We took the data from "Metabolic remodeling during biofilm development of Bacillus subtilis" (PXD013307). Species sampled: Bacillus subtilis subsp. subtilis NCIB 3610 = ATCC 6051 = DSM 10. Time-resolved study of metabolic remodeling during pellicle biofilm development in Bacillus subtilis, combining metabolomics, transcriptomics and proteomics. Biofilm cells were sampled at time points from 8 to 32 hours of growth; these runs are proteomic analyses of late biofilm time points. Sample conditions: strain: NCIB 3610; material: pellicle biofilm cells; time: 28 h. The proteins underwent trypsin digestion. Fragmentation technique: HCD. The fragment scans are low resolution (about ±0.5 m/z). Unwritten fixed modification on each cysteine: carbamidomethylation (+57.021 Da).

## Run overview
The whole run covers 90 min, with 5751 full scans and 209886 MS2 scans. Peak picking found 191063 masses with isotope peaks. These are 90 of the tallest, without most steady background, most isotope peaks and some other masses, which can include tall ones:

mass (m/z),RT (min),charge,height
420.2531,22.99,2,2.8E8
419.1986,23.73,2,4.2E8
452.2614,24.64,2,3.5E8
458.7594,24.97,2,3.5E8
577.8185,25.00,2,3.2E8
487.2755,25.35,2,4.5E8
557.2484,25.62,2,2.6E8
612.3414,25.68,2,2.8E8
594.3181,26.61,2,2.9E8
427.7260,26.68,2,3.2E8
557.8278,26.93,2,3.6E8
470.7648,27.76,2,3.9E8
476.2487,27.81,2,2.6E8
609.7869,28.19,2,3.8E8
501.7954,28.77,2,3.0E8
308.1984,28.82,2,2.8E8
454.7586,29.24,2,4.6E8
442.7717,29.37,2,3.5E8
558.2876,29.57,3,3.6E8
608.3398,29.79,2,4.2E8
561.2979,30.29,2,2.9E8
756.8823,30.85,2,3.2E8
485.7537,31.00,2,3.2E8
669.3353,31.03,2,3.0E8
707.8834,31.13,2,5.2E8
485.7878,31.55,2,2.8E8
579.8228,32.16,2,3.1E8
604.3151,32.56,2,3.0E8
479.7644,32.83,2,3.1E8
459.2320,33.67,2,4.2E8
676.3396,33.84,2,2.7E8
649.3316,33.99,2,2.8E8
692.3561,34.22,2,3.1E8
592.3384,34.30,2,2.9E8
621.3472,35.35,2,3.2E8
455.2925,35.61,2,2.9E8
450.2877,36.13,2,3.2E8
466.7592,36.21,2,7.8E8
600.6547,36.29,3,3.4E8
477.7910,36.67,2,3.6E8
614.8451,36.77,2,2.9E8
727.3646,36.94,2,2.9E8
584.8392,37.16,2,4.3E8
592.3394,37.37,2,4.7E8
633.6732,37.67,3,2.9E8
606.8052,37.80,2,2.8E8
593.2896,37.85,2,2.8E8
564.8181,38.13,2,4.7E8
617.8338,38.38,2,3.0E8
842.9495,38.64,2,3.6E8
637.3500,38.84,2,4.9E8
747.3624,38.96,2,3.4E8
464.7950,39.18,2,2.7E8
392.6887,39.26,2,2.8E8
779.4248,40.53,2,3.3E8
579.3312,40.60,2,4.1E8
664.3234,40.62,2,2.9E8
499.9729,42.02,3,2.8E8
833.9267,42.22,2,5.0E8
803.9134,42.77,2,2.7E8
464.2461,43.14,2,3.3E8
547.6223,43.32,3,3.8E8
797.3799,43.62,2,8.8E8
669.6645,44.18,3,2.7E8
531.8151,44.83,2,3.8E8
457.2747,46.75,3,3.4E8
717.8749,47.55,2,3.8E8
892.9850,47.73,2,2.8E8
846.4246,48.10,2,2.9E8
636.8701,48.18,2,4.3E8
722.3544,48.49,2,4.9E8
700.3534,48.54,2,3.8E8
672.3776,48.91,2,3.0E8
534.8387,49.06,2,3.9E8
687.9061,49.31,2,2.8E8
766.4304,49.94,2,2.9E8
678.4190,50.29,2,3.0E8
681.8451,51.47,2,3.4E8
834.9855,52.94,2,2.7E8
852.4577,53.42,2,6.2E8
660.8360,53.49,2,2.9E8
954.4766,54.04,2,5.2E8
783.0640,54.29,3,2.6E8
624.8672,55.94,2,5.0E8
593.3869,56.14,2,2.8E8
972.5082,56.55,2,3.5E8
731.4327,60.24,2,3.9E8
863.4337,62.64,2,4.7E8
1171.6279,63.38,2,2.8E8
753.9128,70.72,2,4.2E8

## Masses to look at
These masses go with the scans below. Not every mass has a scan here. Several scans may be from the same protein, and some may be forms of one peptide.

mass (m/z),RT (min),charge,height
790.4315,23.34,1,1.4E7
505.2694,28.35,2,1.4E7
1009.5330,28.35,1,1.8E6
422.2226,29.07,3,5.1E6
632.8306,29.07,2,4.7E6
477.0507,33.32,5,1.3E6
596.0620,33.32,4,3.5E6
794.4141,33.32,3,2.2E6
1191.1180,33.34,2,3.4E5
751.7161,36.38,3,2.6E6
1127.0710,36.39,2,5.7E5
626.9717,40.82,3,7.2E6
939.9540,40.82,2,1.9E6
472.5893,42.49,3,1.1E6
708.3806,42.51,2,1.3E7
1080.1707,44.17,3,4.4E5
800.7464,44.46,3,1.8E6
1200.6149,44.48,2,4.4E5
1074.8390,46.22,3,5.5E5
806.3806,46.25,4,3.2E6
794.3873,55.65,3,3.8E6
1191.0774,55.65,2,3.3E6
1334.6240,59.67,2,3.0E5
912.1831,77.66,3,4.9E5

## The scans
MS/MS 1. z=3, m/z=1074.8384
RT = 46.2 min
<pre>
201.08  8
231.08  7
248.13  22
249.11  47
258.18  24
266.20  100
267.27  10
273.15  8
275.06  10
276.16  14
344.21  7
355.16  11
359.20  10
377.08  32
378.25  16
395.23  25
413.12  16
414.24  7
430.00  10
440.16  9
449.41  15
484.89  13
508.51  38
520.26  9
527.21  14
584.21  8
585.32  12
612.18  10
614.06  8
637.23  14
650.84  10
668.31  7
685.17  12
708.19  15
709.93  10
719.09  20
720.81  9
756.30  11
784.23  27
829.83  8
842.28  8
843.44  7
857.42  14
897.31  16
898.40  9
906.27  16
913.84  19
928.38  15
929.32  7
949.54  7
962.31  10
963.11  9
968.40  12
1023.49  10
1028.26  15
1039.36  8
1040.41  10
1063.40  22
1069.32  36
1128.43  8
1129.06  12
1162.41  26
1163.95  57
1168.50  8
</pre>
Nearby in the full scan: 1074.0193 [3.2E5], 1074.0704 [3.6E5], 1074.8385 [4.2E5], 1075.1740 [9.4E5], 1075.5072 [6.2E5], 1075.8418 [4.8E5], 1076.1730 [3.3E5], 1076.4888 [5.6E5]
Fragment assignments: 276.16 y2; 377.08 y3; 508.51 y4; 637.23 y5; 708.19 y6; 928.38 y8; 1162.41 y10; 913.84 y15^2; 1028.26 y18^2; 1128.43 y20^2; 1163.95 y21^2; 266.20 b2; 413.12 b3; 527.21 b4; 584.21 b5; 685.17 b6; 784.23 b7; 897.31 b8; 449.41 b8^2; 968.40 b9; 484.89 b9^2; 1039.36 b10; 520.26 b10^2; 1168.50 b11; 949.54 b26^3; 258.18 y2-H2O; 359.20 y3-H2O; 248.13 b2-H2O; 249.11 b2-NH3; 668.31 b6-NH3; 756.30 b15^2 or a7; 898.40 b8 M+1; 929.32 y8 M+1
Possible identities:
1) HQFNGTVLAAEGGDILYHHSFGYAEMTEK: 99%
From: Penicillin-binding protein 4* (pbpE, P32959)

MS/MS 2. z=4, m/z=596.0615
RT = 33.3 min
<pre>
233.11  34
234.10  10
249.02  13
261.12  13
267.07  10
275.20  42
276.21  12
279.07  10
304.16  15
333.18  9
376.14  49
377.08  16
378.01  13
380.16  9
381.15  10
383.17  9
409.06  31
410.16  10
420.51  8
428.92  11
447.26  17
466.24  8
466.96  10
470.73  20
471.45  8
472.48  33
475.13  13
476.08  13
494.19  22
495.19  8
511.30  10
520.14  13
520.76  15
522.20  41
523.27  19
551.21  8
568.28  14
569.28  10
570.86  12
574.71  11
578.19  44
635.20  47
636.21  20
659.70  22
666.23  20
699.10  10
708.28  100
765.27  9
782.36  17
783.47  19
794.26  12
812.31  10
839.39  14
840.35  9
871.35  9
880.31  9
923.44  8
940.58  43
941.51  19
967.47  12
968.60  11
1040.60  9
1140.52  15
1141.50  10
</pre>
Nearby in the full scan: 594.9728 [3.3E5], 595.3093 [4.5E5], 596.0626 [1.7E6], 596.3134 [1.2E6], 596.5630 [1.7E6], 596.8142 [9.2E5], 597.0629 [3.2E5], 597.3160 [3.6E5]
Fragment assignments: 275.20 y2; 940.58 y8; 470.73 y8^2; 578.19 y10^2; 708.28 y12^2; 472.48 y12^3; 409.06 b4; 522.20 b5; 635.20 b6; 782.36 b7; 839.39 b8; 967.47 b9; 923.44 y8-NH3; 410.16 b4 M+1; 523.27 b5 M+1; 636.21 b6 M+1; 840.35 b8 M+1; 941.51 y8 M+1
Possible identities:
1) AAEHILFGQPYDVPERPADKK: 99%
From: Penicillin-binding protein 4* (pbpE, P32959)

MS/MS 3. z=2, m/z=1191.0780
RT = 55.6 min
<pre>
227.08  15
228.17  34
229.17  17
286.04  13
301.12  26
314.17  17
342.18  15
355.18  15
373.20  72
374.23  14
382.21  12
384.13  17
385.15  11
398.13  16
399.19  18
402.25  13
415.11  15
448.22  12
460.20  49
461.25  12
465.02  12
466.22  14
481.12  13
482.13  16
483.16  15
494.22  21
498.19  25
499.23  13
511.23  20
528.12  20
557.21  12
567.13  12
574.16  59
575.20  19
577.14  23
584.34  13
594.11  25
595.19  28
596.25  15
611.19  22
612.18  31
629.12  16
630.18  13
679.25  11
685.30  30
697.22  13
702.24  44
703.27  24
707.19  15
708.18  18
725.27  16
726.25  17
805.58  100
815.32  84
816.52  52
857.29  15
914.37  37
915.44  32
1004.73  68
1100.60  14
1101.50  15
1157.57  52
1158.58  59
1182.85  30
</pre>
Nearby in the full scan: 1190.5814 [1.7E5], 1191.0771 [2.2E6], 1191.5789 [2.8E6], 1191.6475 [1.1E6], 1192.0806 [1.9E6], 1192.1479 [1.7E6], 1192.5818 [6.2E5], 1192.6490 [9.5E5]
Fragment assignments: 373.20 y3; 460.20 y4; 574.16 y5; 702.24 y6; 815.32 y7; 914.37 y8; 1100.60 y9; 1157.57 y10; 228.17 b2; 342.18 b3; 399.19 b4; 528.12 b5; 629.12 b6; 857.29 b8; 557.21 y5-NH3; 611.19 b6-H2O; 612.18 b6-NH3; 725.27 b7-NH3; 314.17 a3; 374.23 y3 M+1; 461.25 y4 M+1; 575.20 y5 M+1; 703.27 y6 M+1; 816.52 y7 M+1
Possible identities:
1) LNNGETIDYGFGWVLQNSPEK: 99%
From: Penicillin-binding protein 4* (pbpE, P32959)

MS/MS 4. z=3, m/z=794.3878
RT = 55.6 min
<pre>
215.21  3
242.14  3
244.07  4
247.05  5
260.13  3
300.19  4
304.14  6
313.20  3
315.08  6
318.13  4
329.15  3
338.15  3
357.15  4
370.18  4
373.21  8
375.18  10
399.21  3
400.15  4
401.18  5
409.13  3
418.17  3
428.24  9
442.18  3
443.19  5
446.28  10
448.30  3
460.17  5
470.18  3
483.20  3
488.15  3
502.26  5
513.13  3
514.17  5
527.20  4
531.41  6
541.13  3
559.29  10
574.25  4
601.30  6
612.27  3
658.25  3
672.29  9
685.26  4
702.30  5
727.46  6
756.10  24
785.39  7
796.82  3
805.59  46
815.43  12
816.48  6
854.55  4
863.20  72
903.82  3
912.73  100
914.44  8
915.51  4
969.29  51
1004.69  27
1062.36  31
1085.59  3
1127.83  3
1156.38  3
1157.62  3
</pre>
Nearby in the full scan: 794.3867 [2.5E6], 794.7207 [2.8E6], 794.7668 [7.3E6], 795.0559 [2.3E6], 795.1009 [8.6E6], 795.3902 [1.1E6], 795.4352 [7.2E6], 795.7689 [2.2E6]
The same neutral mass as scan 3, at another charge and at about the same time. Recurring here: scan 3's b4, y3, y4, y5, y6, y7 and y8.
Fragment assignments: 373.21 y3; 460.17 y4; 574.25 y5; 702.30 y6; 815.43 y7; 914.44 y8; 399.21 b4; 1004.69 b18^2; 442.18 y4-H2O; 443.19 y4-NH3; 685.26 y6-NH3; 672.29 y12-H2O^2; 612.27 b6-NH3; 601.30 a6; 816.48 y7 M+1; 915.51 y8 M+1
Possible identities:
1) LNNGETIDYGFGWVLQNSPEK: 90%
From: Penicillin-binding protein 4* (pbpE, P32959)

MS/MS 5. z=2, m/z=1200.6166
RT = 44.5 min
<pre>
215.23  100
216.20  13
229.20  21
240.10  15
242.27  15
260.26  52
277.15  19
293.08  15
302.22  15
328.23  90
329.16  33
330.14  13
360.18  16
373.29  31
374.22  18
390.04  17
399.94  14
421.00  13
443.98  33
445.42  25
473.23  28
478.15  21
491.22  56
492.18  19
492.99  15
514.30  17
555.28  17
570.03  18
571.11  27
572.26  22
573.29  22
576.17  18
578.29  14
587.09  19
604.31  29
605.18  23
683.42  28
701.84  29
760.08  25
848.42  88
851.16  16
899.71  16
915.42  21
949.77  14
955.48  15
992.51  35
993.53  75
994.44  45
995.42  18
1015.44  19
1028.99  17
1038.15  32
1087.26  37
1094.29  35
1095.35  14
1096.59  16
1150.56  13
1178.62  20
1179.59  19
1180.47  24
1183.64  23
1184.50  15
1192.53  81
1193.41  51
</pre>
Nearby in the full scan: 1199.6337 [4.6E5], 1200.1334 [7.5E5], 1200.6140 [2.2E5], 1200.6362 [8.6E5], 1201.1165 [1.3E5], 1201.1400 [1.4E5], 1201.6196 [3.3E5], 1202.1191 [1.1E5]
Fragment assignments: 260.26 y2; 373.29 y3; 993.53 y8; 955.48 y16^2; 215.23 b2; 328.23 b3; 491.22 b4; 604.31 b5; 242.27 y2-H2O; 555.28 y5-NH3; 683.42 y6-H2O; 473.23 b4-H2O; 492.18 b4 M+1; 994.44 y8 M+1
Possible identities:
1) TLIYLSNKEEDTEYEQAILK: 99%
From: Penicillin-binding protein 4* (pbpE, P32959)

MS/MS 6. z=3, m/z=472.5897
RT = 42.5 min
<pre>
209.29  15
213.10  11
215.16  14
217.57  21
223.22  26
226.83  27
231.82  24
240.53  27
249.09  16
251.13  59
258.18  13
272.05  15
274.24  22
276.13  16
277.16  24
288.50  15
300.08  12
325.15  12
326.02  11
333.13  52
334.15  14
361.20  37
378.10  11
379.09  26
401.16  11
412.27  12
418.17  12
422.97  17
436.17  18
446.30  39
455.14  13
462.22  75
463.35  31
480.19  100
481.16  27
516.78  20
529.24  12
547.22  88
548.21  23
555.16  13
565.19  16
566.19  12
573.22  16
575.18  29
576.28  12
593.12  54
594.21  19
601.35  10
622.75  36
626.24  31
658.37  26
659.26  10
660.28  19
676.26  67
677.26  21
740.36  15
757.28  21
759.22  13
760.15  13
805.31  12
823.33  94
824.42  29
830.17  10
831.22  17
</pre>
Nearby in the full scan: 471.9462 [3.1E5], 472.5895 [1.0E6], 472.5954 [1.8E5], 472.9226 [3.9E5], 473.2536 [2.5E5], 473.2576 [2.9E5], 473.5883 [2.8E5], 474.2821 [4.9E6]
Fragment assignments: 276.13 y2; 333.13 y3; 446.30 y4; 547.22 y5; 274.24 y5^2; 676.26 y6; 823.33 y7; 412.27 y7^2; 251.13 b2; 379.09 b3; 480.19 b4; 240.53 b4^2; 593.12 b5; 740.36 b6; 529.24 y5-H2O; 626.24 b11-H2O^2; 481.16 b4 M+1; 548.21 y5 M+1; 594.21 b5 M+1; 677.26 y6 M+1; 824.42 y7 M+1
Possible identities:
1) HLQTLFETLGEK: 99%
From: Penicillin-binding protein 4* (pbpE, P32959)

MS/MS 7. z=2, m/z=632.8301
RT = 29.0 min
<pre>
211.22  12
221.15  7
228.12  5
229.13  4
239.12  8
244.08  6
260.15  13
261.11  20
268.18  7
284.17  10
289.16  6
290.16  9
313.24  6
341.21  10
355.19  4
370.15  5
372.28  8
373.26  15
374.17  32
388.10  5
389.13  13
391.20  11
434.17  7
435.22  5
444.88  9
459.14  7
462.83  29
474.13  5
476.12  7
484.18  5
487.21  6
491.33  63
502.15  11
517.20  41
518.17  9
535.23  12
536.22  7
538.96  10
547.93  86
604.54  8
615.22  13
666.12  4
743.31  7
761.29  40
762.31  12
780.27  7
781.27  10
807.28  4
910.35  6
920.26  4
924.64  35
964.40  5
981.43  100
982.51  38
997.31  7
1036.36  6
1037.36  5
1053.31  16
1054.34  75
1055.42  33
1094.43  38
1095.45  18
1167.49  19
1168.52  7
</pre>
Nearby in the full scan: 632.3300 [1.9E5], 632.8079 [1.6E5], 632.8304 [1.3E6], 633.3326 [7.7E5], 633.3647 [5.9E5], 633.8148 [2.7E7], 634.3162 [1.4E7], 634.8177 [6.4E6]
Fragment assignments: 290.16 y2; 389.13 y3; 517.20 y4; 761.29 y6; 462.83 y7^2; 981.43 y8; 491.33 y8^2; 1094.43 y9; 547.93 y9^2; 284.17 b3; 341.21 b4; 743.31 y6-H2O; 372.28 y6-H2O^2; 964.40 y8-NH3; 487.21 b5-NH3; 313.24 a4; 615.22 b6-H2O or y5-NH3; 518.17 y4 M+1; 762.31 y6 M+1; 982.51 y8 M+1; 1095.45 y9 M+1
Possible identities:
1) GILGYEDKVDR: 99%
From: Penicillin-binding protein 4* (pbpE, P32959)

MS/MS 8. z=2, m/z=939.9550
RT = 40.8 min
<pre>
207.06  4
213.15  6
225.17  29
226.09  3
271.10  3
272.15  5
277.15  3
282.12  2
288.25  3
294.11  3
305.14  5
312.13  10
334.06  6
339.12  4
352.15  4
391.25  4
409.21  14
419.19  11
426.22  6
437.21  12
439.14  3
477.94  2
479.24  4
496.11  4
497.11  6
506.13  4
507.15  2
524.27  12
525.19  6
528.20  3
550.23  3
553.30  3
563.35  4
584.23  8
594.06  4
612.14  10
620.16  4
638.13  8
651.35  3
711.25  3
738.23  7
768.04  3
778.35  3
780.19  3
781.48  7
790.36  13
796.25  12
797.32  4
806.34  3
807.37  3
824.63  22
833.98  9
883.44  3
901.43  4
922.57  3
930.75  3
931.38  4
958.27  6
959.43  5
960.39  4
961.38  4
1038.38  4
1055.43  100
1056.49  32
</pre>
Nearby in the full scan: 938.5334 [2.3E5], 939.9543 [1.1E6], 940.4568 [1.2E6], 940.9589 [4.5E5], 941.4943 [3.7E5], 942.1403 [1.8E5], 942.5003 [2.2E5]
Fragment assignments: 288.25 y2; 550.23 y4; 651.35 y5; 738.23 y6; 901.43 y7; 1055.43 y9; 528.20 y9^2; 790.36 y14^2; 833.98 y15^2; 213.15 b2; 437.21 b4; 524.27 b5; 638.13 b7; 271.10 y2-NH3; 282.12 b3-H2O; 563.35 b6-H2O; 806.34 b8-H2O; 272.15 a3; 409.21 a4; 553.30 a6; 419.19 y3 or b4-H2O; 1056.49 y9 M+1
Possible identities:
1) IVSHSGGWPGYSTMMIR: 99%
From: Penicillin-binding protein 4* (pbpE, P32959)

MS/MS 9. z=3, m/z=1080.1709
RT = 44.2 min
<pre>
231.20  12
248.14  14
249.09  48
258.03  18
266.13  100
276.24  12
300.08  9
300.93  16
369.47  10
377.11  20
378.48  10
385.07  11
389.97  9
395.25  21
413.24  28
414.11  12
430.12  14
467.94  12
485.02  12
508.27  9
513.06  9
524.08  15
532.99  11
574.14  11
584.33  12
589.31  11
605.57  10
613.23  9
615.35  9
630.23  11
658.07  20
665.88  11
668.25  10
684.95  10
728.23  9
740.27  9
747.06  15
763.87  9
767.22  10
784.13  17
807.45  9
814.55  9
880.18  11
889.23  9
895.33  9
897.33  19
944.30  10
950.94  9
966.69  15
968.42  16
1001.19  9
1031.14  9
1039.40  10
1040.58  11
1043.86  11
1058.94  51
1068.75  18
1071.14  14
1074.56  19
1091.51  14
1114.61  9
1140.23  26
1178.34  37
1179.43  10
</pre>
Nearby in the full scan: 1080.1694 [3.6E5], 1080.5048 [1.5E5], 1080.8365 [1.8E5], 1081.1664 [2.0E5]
Against scan 1, this peptide measures about 16.00 Da heavier. Recurring here: that scan's b2, b3, b7, b8, b9, b10, y2 and y3. Shifted by that mass: scan 1's y4 to 524.08, y8 to 944.30, y10 to 1178.34.
Fragment assignments: 276.24 y2; 377.11 y3; 524.08 y4; 944.30 y8; 1178.34 y10; 266.13 b2; 413.24 b3; 784.13 b7; 897.33 b8; 968.42 b9; 1039.40 b10; 613.23 b12^2; 1031.14 b19^2; 258.03 y2-H2O; 248.14 b2-H2O; 249.09 b2-NH3; 668.25 b6-NH3; 385.07 a3; 1091.51 y9 or y19-H2O^2; 1179.43 y10 M+1
Possible identities:
1) HQFNGTVLAAEGGDILYHHSFGYAEM[+15.9949]TEK: 99%
From: Penicillin-binding protein 4* (pbpE, P32959)

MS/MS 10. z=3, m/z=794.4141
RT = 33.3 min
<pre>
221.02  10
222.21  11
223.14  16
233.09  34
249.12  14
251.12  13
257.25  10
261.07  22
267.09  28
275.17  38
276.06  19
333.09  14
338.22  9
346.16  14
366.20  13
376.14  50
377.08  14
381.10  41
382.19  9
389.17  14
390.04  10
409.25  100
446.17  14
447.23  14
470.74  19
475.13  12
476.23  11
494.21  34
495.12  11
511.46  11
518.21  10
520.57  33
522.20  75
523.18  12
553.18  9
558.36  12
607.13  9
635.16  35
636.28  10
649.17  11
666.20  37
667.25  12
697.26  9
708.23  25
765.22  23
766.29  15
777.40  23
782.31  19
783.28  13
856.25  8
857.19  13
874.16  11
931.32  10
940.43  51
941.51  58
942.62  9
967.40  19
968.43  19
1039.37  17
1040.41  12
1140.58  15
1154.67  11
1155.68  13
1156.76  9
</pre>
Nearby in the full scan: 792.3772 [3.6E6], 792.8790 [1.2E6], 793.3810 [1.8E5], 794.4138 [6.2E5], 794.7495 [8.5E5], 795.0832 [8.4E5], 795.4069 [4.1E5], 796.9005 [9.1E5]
Same neutral mass as scan 2, in a different charge state and at about the same time. The peaks in common include scan 2's b4, b5, b6, b7, b9, y2, y8 and y8^2.
Fragment assignments: 275.17 y2; 558.36 y5; 940.43 y8; 470.74 y8^2; 1039.37 y9; 1154.67 y10; 874.16 y15^2; 1155.68 y20^2; 409.25 b4; 522.20 b5; 635.16 b6; 782.31 b7; 967.40 b9; 381.10 a4; 494.21 a5; 523.18 b5 M+1; 636.28 b6 M+1; 1040.41 y9 M+1
Possible identities:
1) AAEHILFGQPYDVPERPADKK: 99%
From: Penicillin-binding protein 4* (pbpE, P32959)

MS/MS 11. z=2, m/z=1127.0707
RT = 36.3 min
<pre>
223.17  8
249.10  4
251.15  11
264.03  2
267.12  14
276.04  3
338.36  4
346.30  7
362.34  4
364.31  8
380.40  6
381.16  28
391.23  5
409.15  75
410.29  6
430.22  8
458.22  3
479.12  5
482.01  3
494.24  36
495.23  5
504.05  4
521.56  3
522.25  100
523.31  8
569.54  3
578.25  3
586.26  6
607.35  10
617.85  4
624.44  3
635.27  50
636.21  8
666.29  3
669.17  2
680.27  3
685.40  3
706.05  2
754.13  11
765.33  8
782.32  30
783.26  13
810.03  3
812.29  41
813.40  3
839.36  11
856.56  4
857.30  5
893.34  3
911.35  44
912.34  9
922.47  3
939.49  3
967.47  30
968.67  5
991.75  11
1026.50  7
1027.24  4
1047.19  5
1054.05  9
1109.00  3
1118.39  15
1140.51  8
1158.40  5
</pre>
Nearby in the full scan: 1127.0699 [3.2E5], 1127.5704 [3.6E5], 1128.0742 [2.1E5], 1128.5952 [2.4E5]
Compared with scan 2, the neutral mass is about 128.09 Da lighter. Shared peaks include scan 2's b4, b5, b6, b7, b8 and b9. Shifted by that mass: scan 2's y8 to 812.29 (y7 here).
Fragment assignments: 430.22 y4; 586.26 y5; 812.29 y7; 911.35 y8; 1026.50 y9; 991.75 y17^2; 409.15 b4; 522.25 b5; 635.27 b6; 782.32 b7; 839.36 b8; 967.47 b9; 1054.05 b19^2; 893.34 y8-H2O; 391.23 b4-H2O; 765.33 b7-NH3; 381.16 a4; 494.24 a5; 607.35 a6; 939.49 a9; 410.29 b4 M+1; 523.31 b5 M+1; 636.21 b6 M+1; 783.26 b7 M+1; 813.40 y7 M+1; 912.34 y8 M+1
Possible identities:
1) AAEHILFGQPYDVPERPADK: 99%
From: Penicillin-binding protein 4* (pbpE, P32959)

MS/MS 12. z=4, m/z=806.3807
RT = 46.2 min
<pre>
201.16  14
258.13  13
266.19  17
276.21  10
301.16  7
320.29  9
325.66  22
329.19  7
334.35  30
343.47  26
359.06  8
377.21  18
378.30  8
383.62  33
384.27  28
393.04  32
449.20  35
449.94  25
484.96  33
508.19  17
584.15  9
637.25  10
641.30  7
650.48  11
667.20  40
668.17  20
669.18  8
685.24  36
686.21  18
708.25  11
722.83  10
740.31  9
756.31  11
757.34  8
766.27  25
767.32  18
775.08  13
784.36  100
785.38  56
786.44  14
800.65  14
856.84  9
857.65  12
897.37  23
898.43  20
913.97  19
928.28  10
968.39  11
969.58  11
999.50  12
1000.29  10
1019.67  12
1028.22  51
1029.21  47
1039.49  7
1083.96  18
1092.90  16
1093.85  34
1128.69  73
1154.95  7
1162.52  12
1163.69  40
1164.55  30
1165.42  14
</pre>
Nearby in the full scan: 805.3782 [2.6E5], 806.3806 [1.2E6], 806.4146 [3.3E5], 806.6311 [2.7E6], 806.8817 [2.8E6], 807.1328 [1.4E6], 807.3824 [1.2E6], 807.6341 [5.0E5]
Same neutral mass as scan 1, in a different charge state and at about the same time. Recurring here: scan 1's y3, y4, y5, y6, y8, y10, y18^2 and y21^2.
Fragment assignments: 276.21 y2; 377.21 y3; 508.19 y4; 637.25 y5; 708.25 y6; 928.28 y8; 1162.52 y10; 650.48 y11^2; 856.84 y14^2; 999.50 y17^2; 1028.22 y18^2; 1092.90 y19^2; 1163.69 y21^2; 266.19 b2; 584.15 b5; 685.24 b6; 784.36 b7; 393.04 b7^2; 897.37 b8; 449.20 b8^2; 968.39 b9; 484.96 b9^2; 1039.49 b10; 258.13 y2-H2O; 359.06 y3-H2O; 766.27 b7-H2O; 756.31 b15^2 or a7; 686.21 b6 M+1; 785.38 b7 M+1
Possible identities:
1) HQFNGTVLAAEGGDILYHHSFGYAEMTEK: 99%
From: Penicillin-binding protein 4* (pbpE, P32959)

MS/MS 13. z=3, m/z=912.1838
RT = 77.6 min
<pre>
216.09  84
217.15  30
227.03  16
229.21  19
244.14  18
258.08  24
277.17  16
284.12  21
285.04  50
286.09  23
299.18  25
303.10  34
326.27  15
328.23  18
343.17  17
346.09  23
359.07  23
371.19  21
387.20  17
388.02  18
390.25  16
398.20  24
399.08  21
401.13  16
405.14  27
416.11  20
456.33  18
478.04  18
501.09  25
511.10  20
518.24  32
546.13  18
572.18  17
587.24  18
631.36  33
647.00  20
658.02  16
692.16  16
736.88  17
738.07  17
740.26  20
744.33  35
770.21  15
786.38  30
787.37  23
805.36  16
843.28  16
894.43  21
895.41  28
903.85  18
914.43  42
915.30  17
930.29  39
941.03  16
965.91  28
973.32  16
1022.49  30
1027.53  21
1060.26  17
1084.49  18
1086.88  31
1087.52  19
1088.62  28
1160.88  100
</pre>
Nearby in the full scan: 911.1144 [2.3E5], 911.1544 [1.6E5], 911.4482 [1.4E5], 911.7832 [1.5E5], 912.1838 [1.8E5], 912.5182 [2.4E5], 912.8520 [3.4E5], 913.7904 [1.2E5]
Fragment assignments: 405.14 y3; 518.24 y4; 631.36 y5; 744.33 y6; 914.43 y8; 1027.53 y9; 786.38 y14^2; 930.29 y17^2; 1022.49 y19^2; 1086.88 y20^2; 216.09 b2; 303.10 b3; 416.11 b4; 805.36 b7; 258.08 y2-H2O; 387.20 y3-H2O; 285.04 b3-H2O; 398.20 b4-H2O; 915.30 y8 M+1
Possible identities:
1) TNSLFELASLSKPFTALGIILLEEK: 99%
From: Penicillin-binding protein 4* (pbpE, P32959)

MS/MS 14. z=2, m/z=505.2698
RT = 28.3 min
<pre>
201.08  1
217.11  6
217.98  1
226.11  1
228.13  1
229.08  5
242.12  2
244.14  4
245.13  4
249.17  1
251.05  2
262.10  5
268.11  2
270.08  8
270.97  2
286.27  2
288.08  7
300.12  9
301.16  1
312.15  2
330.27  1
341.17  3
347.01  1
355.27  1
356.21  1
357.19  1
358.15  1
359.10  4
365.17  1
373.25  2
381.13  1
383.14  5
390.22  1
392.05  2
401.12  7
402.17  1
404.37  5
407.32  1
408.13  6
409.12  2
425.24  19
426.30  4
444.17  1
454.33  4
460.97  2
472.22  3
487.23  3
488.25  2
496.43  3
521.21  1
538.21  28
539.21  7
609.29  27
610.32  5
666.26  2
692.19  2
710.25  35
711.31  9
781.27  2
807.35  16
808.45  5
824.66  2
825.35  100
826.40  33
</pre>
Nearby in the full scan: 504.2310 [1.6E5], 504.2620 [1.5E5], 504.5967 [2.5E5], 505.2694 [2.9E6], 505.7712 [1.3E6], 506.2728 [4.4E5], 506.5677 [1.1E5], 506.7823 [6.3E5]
Fragment assignments: 262.10 y2; 425.24 y3; 538.21 y4; 609.29 y5; 710.25 y6; 825.35 y7; 300.12 b3; 401.12 b4; 472.22 b5; 244.14 y2-H2O; 245.13 y2-NH3; 408.13 y3-NH3; 383.14 b4-H2O; 807.35 y7-H2O or a8; 402.17 b4 M+1; 409.12 y3-NH3 M+1; 426.30 y3 M+1; 539.21 y4 M+1; 610.32 y5 M+1; 711.31 y6 M+1; 826.40 y7 M+1
Possible identities:
1) AIDTAIYSR: 99%
From: Penicillin-binding protein 4* (pbpE, P32959)

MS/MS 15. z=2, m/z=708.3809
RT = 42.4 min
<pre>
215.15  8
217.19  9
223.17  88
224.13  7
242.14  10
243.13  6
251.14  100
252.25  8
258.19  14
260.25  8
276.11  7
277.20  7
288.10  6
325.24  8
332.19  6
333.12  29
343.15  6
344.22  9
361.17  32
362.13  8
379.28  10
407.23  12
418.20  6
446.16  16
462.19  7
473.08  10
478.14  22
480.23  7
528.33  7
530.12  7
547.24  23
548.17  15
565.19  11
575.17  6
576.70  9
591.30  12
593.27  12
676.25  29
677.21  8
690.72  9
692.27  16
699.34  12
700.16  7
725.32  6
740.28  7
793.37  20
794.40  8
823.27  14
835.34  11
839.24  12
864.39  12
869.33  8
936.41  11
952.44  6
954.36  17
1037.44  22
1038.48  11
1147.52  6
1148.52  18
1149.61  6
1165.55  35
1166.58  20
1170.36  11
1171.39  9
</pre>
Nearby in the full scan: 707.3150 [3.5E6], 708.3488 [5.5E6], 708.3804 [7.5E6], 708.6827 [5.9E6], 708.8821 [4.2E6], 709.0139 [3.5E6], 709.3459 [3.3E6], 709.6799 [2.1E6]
The same neutral mass as scan 6, at another charge and at about the same time. Shared peaks include that scan's b5, b6, y2, y3, y4, y5, y6 and y7.
Fragment assignments: 276.11 y2; 333.12 y3; 446.16 y4; 547.24 y5; 676.25 y6; 823.27 y7; 936.41 y8; 1037.44 y9; 1165.55 y10; 251.14 b2; 379.28 b3; 480.23 b4; 593.27 b5; 740.28 b6; 869.33 b7; 530.12 y5-NH3; 1147.52 y10-H2O; 1148.52 y10-NH3; 361.17 b3-H2O; 462.19 b4-H2O; 575.17 b5-H2O; 952.44 b8-H2O; 223.17 a2; 565.19 a5; 699.34 parent-H2O^2; 677.21 y6 M+1; 1038.48 y9 M+1; 1149.61 y10-NH3 M+1; 1166.58 y10 M+1
Possible identities:
1) HLQTLFETLGEK: 99%
From: Penicillin-binding protein 4* (pbpE, P32959)

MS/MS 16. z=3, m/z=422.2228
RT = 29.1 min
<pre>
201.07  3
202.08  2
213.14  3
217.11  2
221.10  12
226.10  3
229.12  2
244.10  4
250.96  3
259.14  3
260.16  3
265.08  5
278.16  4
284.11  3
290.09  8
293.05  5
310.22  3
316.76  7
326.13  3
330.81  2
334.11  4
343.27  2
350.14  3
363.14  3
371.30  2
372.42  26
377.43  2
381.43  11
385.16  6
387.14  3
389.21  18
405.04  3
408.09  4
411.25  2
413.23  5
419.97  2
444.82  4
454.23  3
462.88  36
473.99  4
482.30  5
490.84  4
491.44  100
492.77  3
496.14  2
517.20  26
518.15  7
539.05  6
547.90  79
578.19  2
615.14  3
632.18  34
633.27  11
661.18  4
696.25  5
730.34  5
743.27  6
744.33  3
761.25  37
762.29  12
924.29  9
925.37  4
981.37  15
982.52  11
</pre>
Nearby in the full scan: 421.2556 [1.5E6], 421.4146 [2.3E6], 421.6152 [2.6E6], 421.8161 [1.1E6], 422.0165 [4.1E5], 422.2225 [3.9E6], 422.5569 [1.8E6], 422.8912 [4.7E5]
The same neutral mass as scan 7, at another charge and at about the same time. The peaks in common include that scan's y2, y3, y4, y6, y7^2, y8, y8^2 and y9^2.
Fragment assignments: 290.09 y2; 389.21 y3; 517.20 y4; 632.18 y5; 316.76 y5^2; 761.25 y6; 381.43 y6^2; 924.29 y7; 462.88 y7^2; 981.37 y8; 491.44 y8^2; 547.90 y9^2; 284.11 b3; 372.42 y6-H2O^2 or y6-NH3^2; 518.15 y4 M+1; 762.29 y6 M+1; 925.37 y7 M+1; 982.52 y8 M+1
Possible identities:
1) GILGYEDKVDR: 99%
From: Penicillin-binding protein 4* (pbpE, P32959)

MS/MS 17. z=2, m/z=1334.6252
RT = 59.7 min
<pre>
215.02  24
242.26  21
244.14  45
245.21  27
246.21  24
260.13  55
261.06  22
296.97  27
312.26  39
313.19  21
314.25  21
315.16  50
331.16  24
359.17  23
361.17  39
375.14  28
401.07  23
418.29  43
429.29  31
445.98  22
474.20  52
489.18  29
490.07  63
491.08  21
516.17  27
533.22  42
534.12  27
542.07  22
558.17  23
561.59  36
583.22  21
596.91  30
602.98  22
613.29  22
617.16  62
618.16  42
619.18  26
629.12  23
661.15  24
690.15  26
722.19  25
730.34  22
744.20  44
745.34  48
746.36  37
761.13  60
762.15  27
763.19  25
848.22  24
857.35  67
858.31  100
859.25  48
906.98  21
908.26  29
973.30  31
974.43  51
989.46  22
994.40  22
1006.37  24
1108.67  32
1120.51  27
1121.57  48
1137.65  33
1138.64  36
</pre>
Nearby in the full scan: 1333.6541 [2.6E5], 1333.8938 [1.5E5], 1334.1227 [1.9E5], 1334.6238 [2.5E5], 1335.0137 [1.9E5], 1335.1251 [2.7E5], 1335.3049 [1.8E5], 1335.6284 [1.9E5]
Fragment assignments: 260.13 y2; 331.16 y3; 418.29 y4; 617.16 y6; 745.34 y7; 858.31 y8; 973.30 y9; 989.46 y17^2; 361.17 b3; 490.07 b4; 690.15 b6; 761.13 b7; 401.07 y4-NH3; 744.20 b7-NH3; 994.40 b9-NH3; 491.08 b4 M+1; 762.15 b7 M+1; 859.25 y8 M+1
Possible identities:
1) DMNEAEAYSYFPLYDIQAQSALK via the M+1 peak: 80%
2) EMTEAEAYSYFPLYDIQAQSALK: 5%
From: Plipastatin synthase subunit C (ppsC, P39847), if the peptide is right

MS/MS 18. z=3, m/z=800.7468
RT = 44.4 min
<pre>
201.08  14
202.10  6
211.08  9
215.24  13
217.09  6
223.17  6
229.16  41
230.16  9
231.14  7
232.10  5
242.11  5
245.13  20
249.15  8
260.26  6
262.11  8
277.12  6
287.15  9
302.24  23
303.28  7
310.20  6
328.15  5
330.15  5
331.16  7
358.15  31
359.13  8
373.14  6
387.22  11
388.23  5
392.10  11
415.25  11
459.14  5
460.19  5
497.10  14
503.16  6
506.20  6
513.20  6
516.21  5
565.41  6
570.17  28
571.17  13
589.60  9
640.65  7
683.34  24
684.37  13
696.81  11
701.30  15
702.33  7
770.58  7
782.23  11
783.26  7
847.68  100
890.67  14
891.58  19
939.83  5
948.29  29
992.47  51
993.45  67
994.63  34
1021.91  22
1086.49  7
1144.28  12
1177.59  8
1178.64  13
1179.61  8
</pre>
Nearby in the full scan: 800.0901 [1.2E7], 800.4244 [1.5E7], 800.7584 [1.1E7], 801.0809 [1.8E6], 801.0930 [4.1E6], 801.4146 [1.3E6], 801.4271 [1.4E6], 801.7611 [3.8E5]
The same neutral mass as scan 5, at another charge and at about the same time. The peaks in common include that scan's b2, b3, y2, y3 and y8.
Fragment assignments: 260.26 y2; 373.14 y3; 701.30 y6; 993.45 y8; 215.24 b2; 328.15 b3; 242.11 y2-H2O; 683.34 y6-H2O; 310.20 b3-H2O; 684.37 y6-H2O M+1; 702.33 y6 M+1; 994.63 y8 M+1
Possible identities:
1) TLIYLSNKEEDTEYEQAILK: 90%
From: Penicillin-binding protein 4* (pbpE, P32959)

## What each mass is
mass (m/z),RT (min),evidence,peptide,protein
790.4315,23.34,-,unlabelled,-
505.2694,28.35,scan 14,AIDTAIYSR,pbpE
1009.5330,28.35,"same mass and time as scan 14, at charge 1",AIDTAIYSR,pbpE
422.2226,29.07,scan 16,GILGYEDKVDR,pbpE
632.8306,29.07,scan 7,GILGYEDKVDR,pbpE
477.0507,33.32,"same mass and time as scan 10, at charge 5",AAEHILFGQPYDVPERPADKK,pbpE
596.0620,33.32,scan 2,AAEHILFGQPYDVPERPADKK,pbpE
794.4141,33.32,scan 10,AAEHILFGQPYDVPERPADKK,pbpE
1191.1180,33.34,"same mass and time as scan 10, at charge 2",AAEHILFGQPYDVPERPADKK,pbpE
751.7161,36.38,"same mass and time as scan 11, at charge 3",AAEHILFGQPYDVPERPADK,pbpE
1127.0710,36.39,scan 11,AAEHILFGQPYDVPERPADK,pbpE
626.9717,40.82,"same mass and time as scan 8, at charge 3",IVSHSGGWPGYSTMMIR,pbpE
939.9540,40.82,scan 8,IVSHSGGWPGYSTMMIR,pbpE
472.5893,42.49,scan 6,HLQTLFETLGEK,pbpE
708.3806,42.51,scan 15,HLQTLFETLGEK,pbpE
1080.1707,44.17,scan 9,HQFNGTVLAAEGGDILYHHSFGYAEM[+15.9949]TEK,pbpE
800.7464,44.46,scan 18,TLIYLSNKEEDTEYEQAILK,pbpE
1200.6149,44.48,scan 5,TLIYLSNKEEDTEYEQAILK,pbpE
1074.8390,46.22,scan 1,HQFNGTVLAAEGGDILYHHSFGYAEMTEK,pbpE
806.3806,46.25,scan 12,HQFNGTVLAAEGGDILYHHSFGYAEMTEK,pbpE
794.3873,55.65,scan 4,LNNGETIDYGFGWVLQNSPEK,pbpE
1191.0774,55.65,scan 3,LNNGETIDYGFGWVLQNSPEK,pbpE
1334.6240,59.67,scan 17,DMNEAEAYSYFPLYDIQAQSALK via the M+1 peak (uncertain),"ppsC, if the peptide is right"
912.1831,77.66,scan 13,TNSLFELASLSKPFTALGIILLEEK,pbpE

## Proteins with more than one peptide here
- Scans 1, 2, 3, 4, 5, 6, 7, 8, 9, 10, 11, 12, 13, 14, 15, 16 and 18: 10 peptides of Penicillin-binding protein 4* (pbpE, P32959). These scans cover residues 8-48, 53-88, 276-296, 299-315, 322-362 and 365-373 of its 451 residues.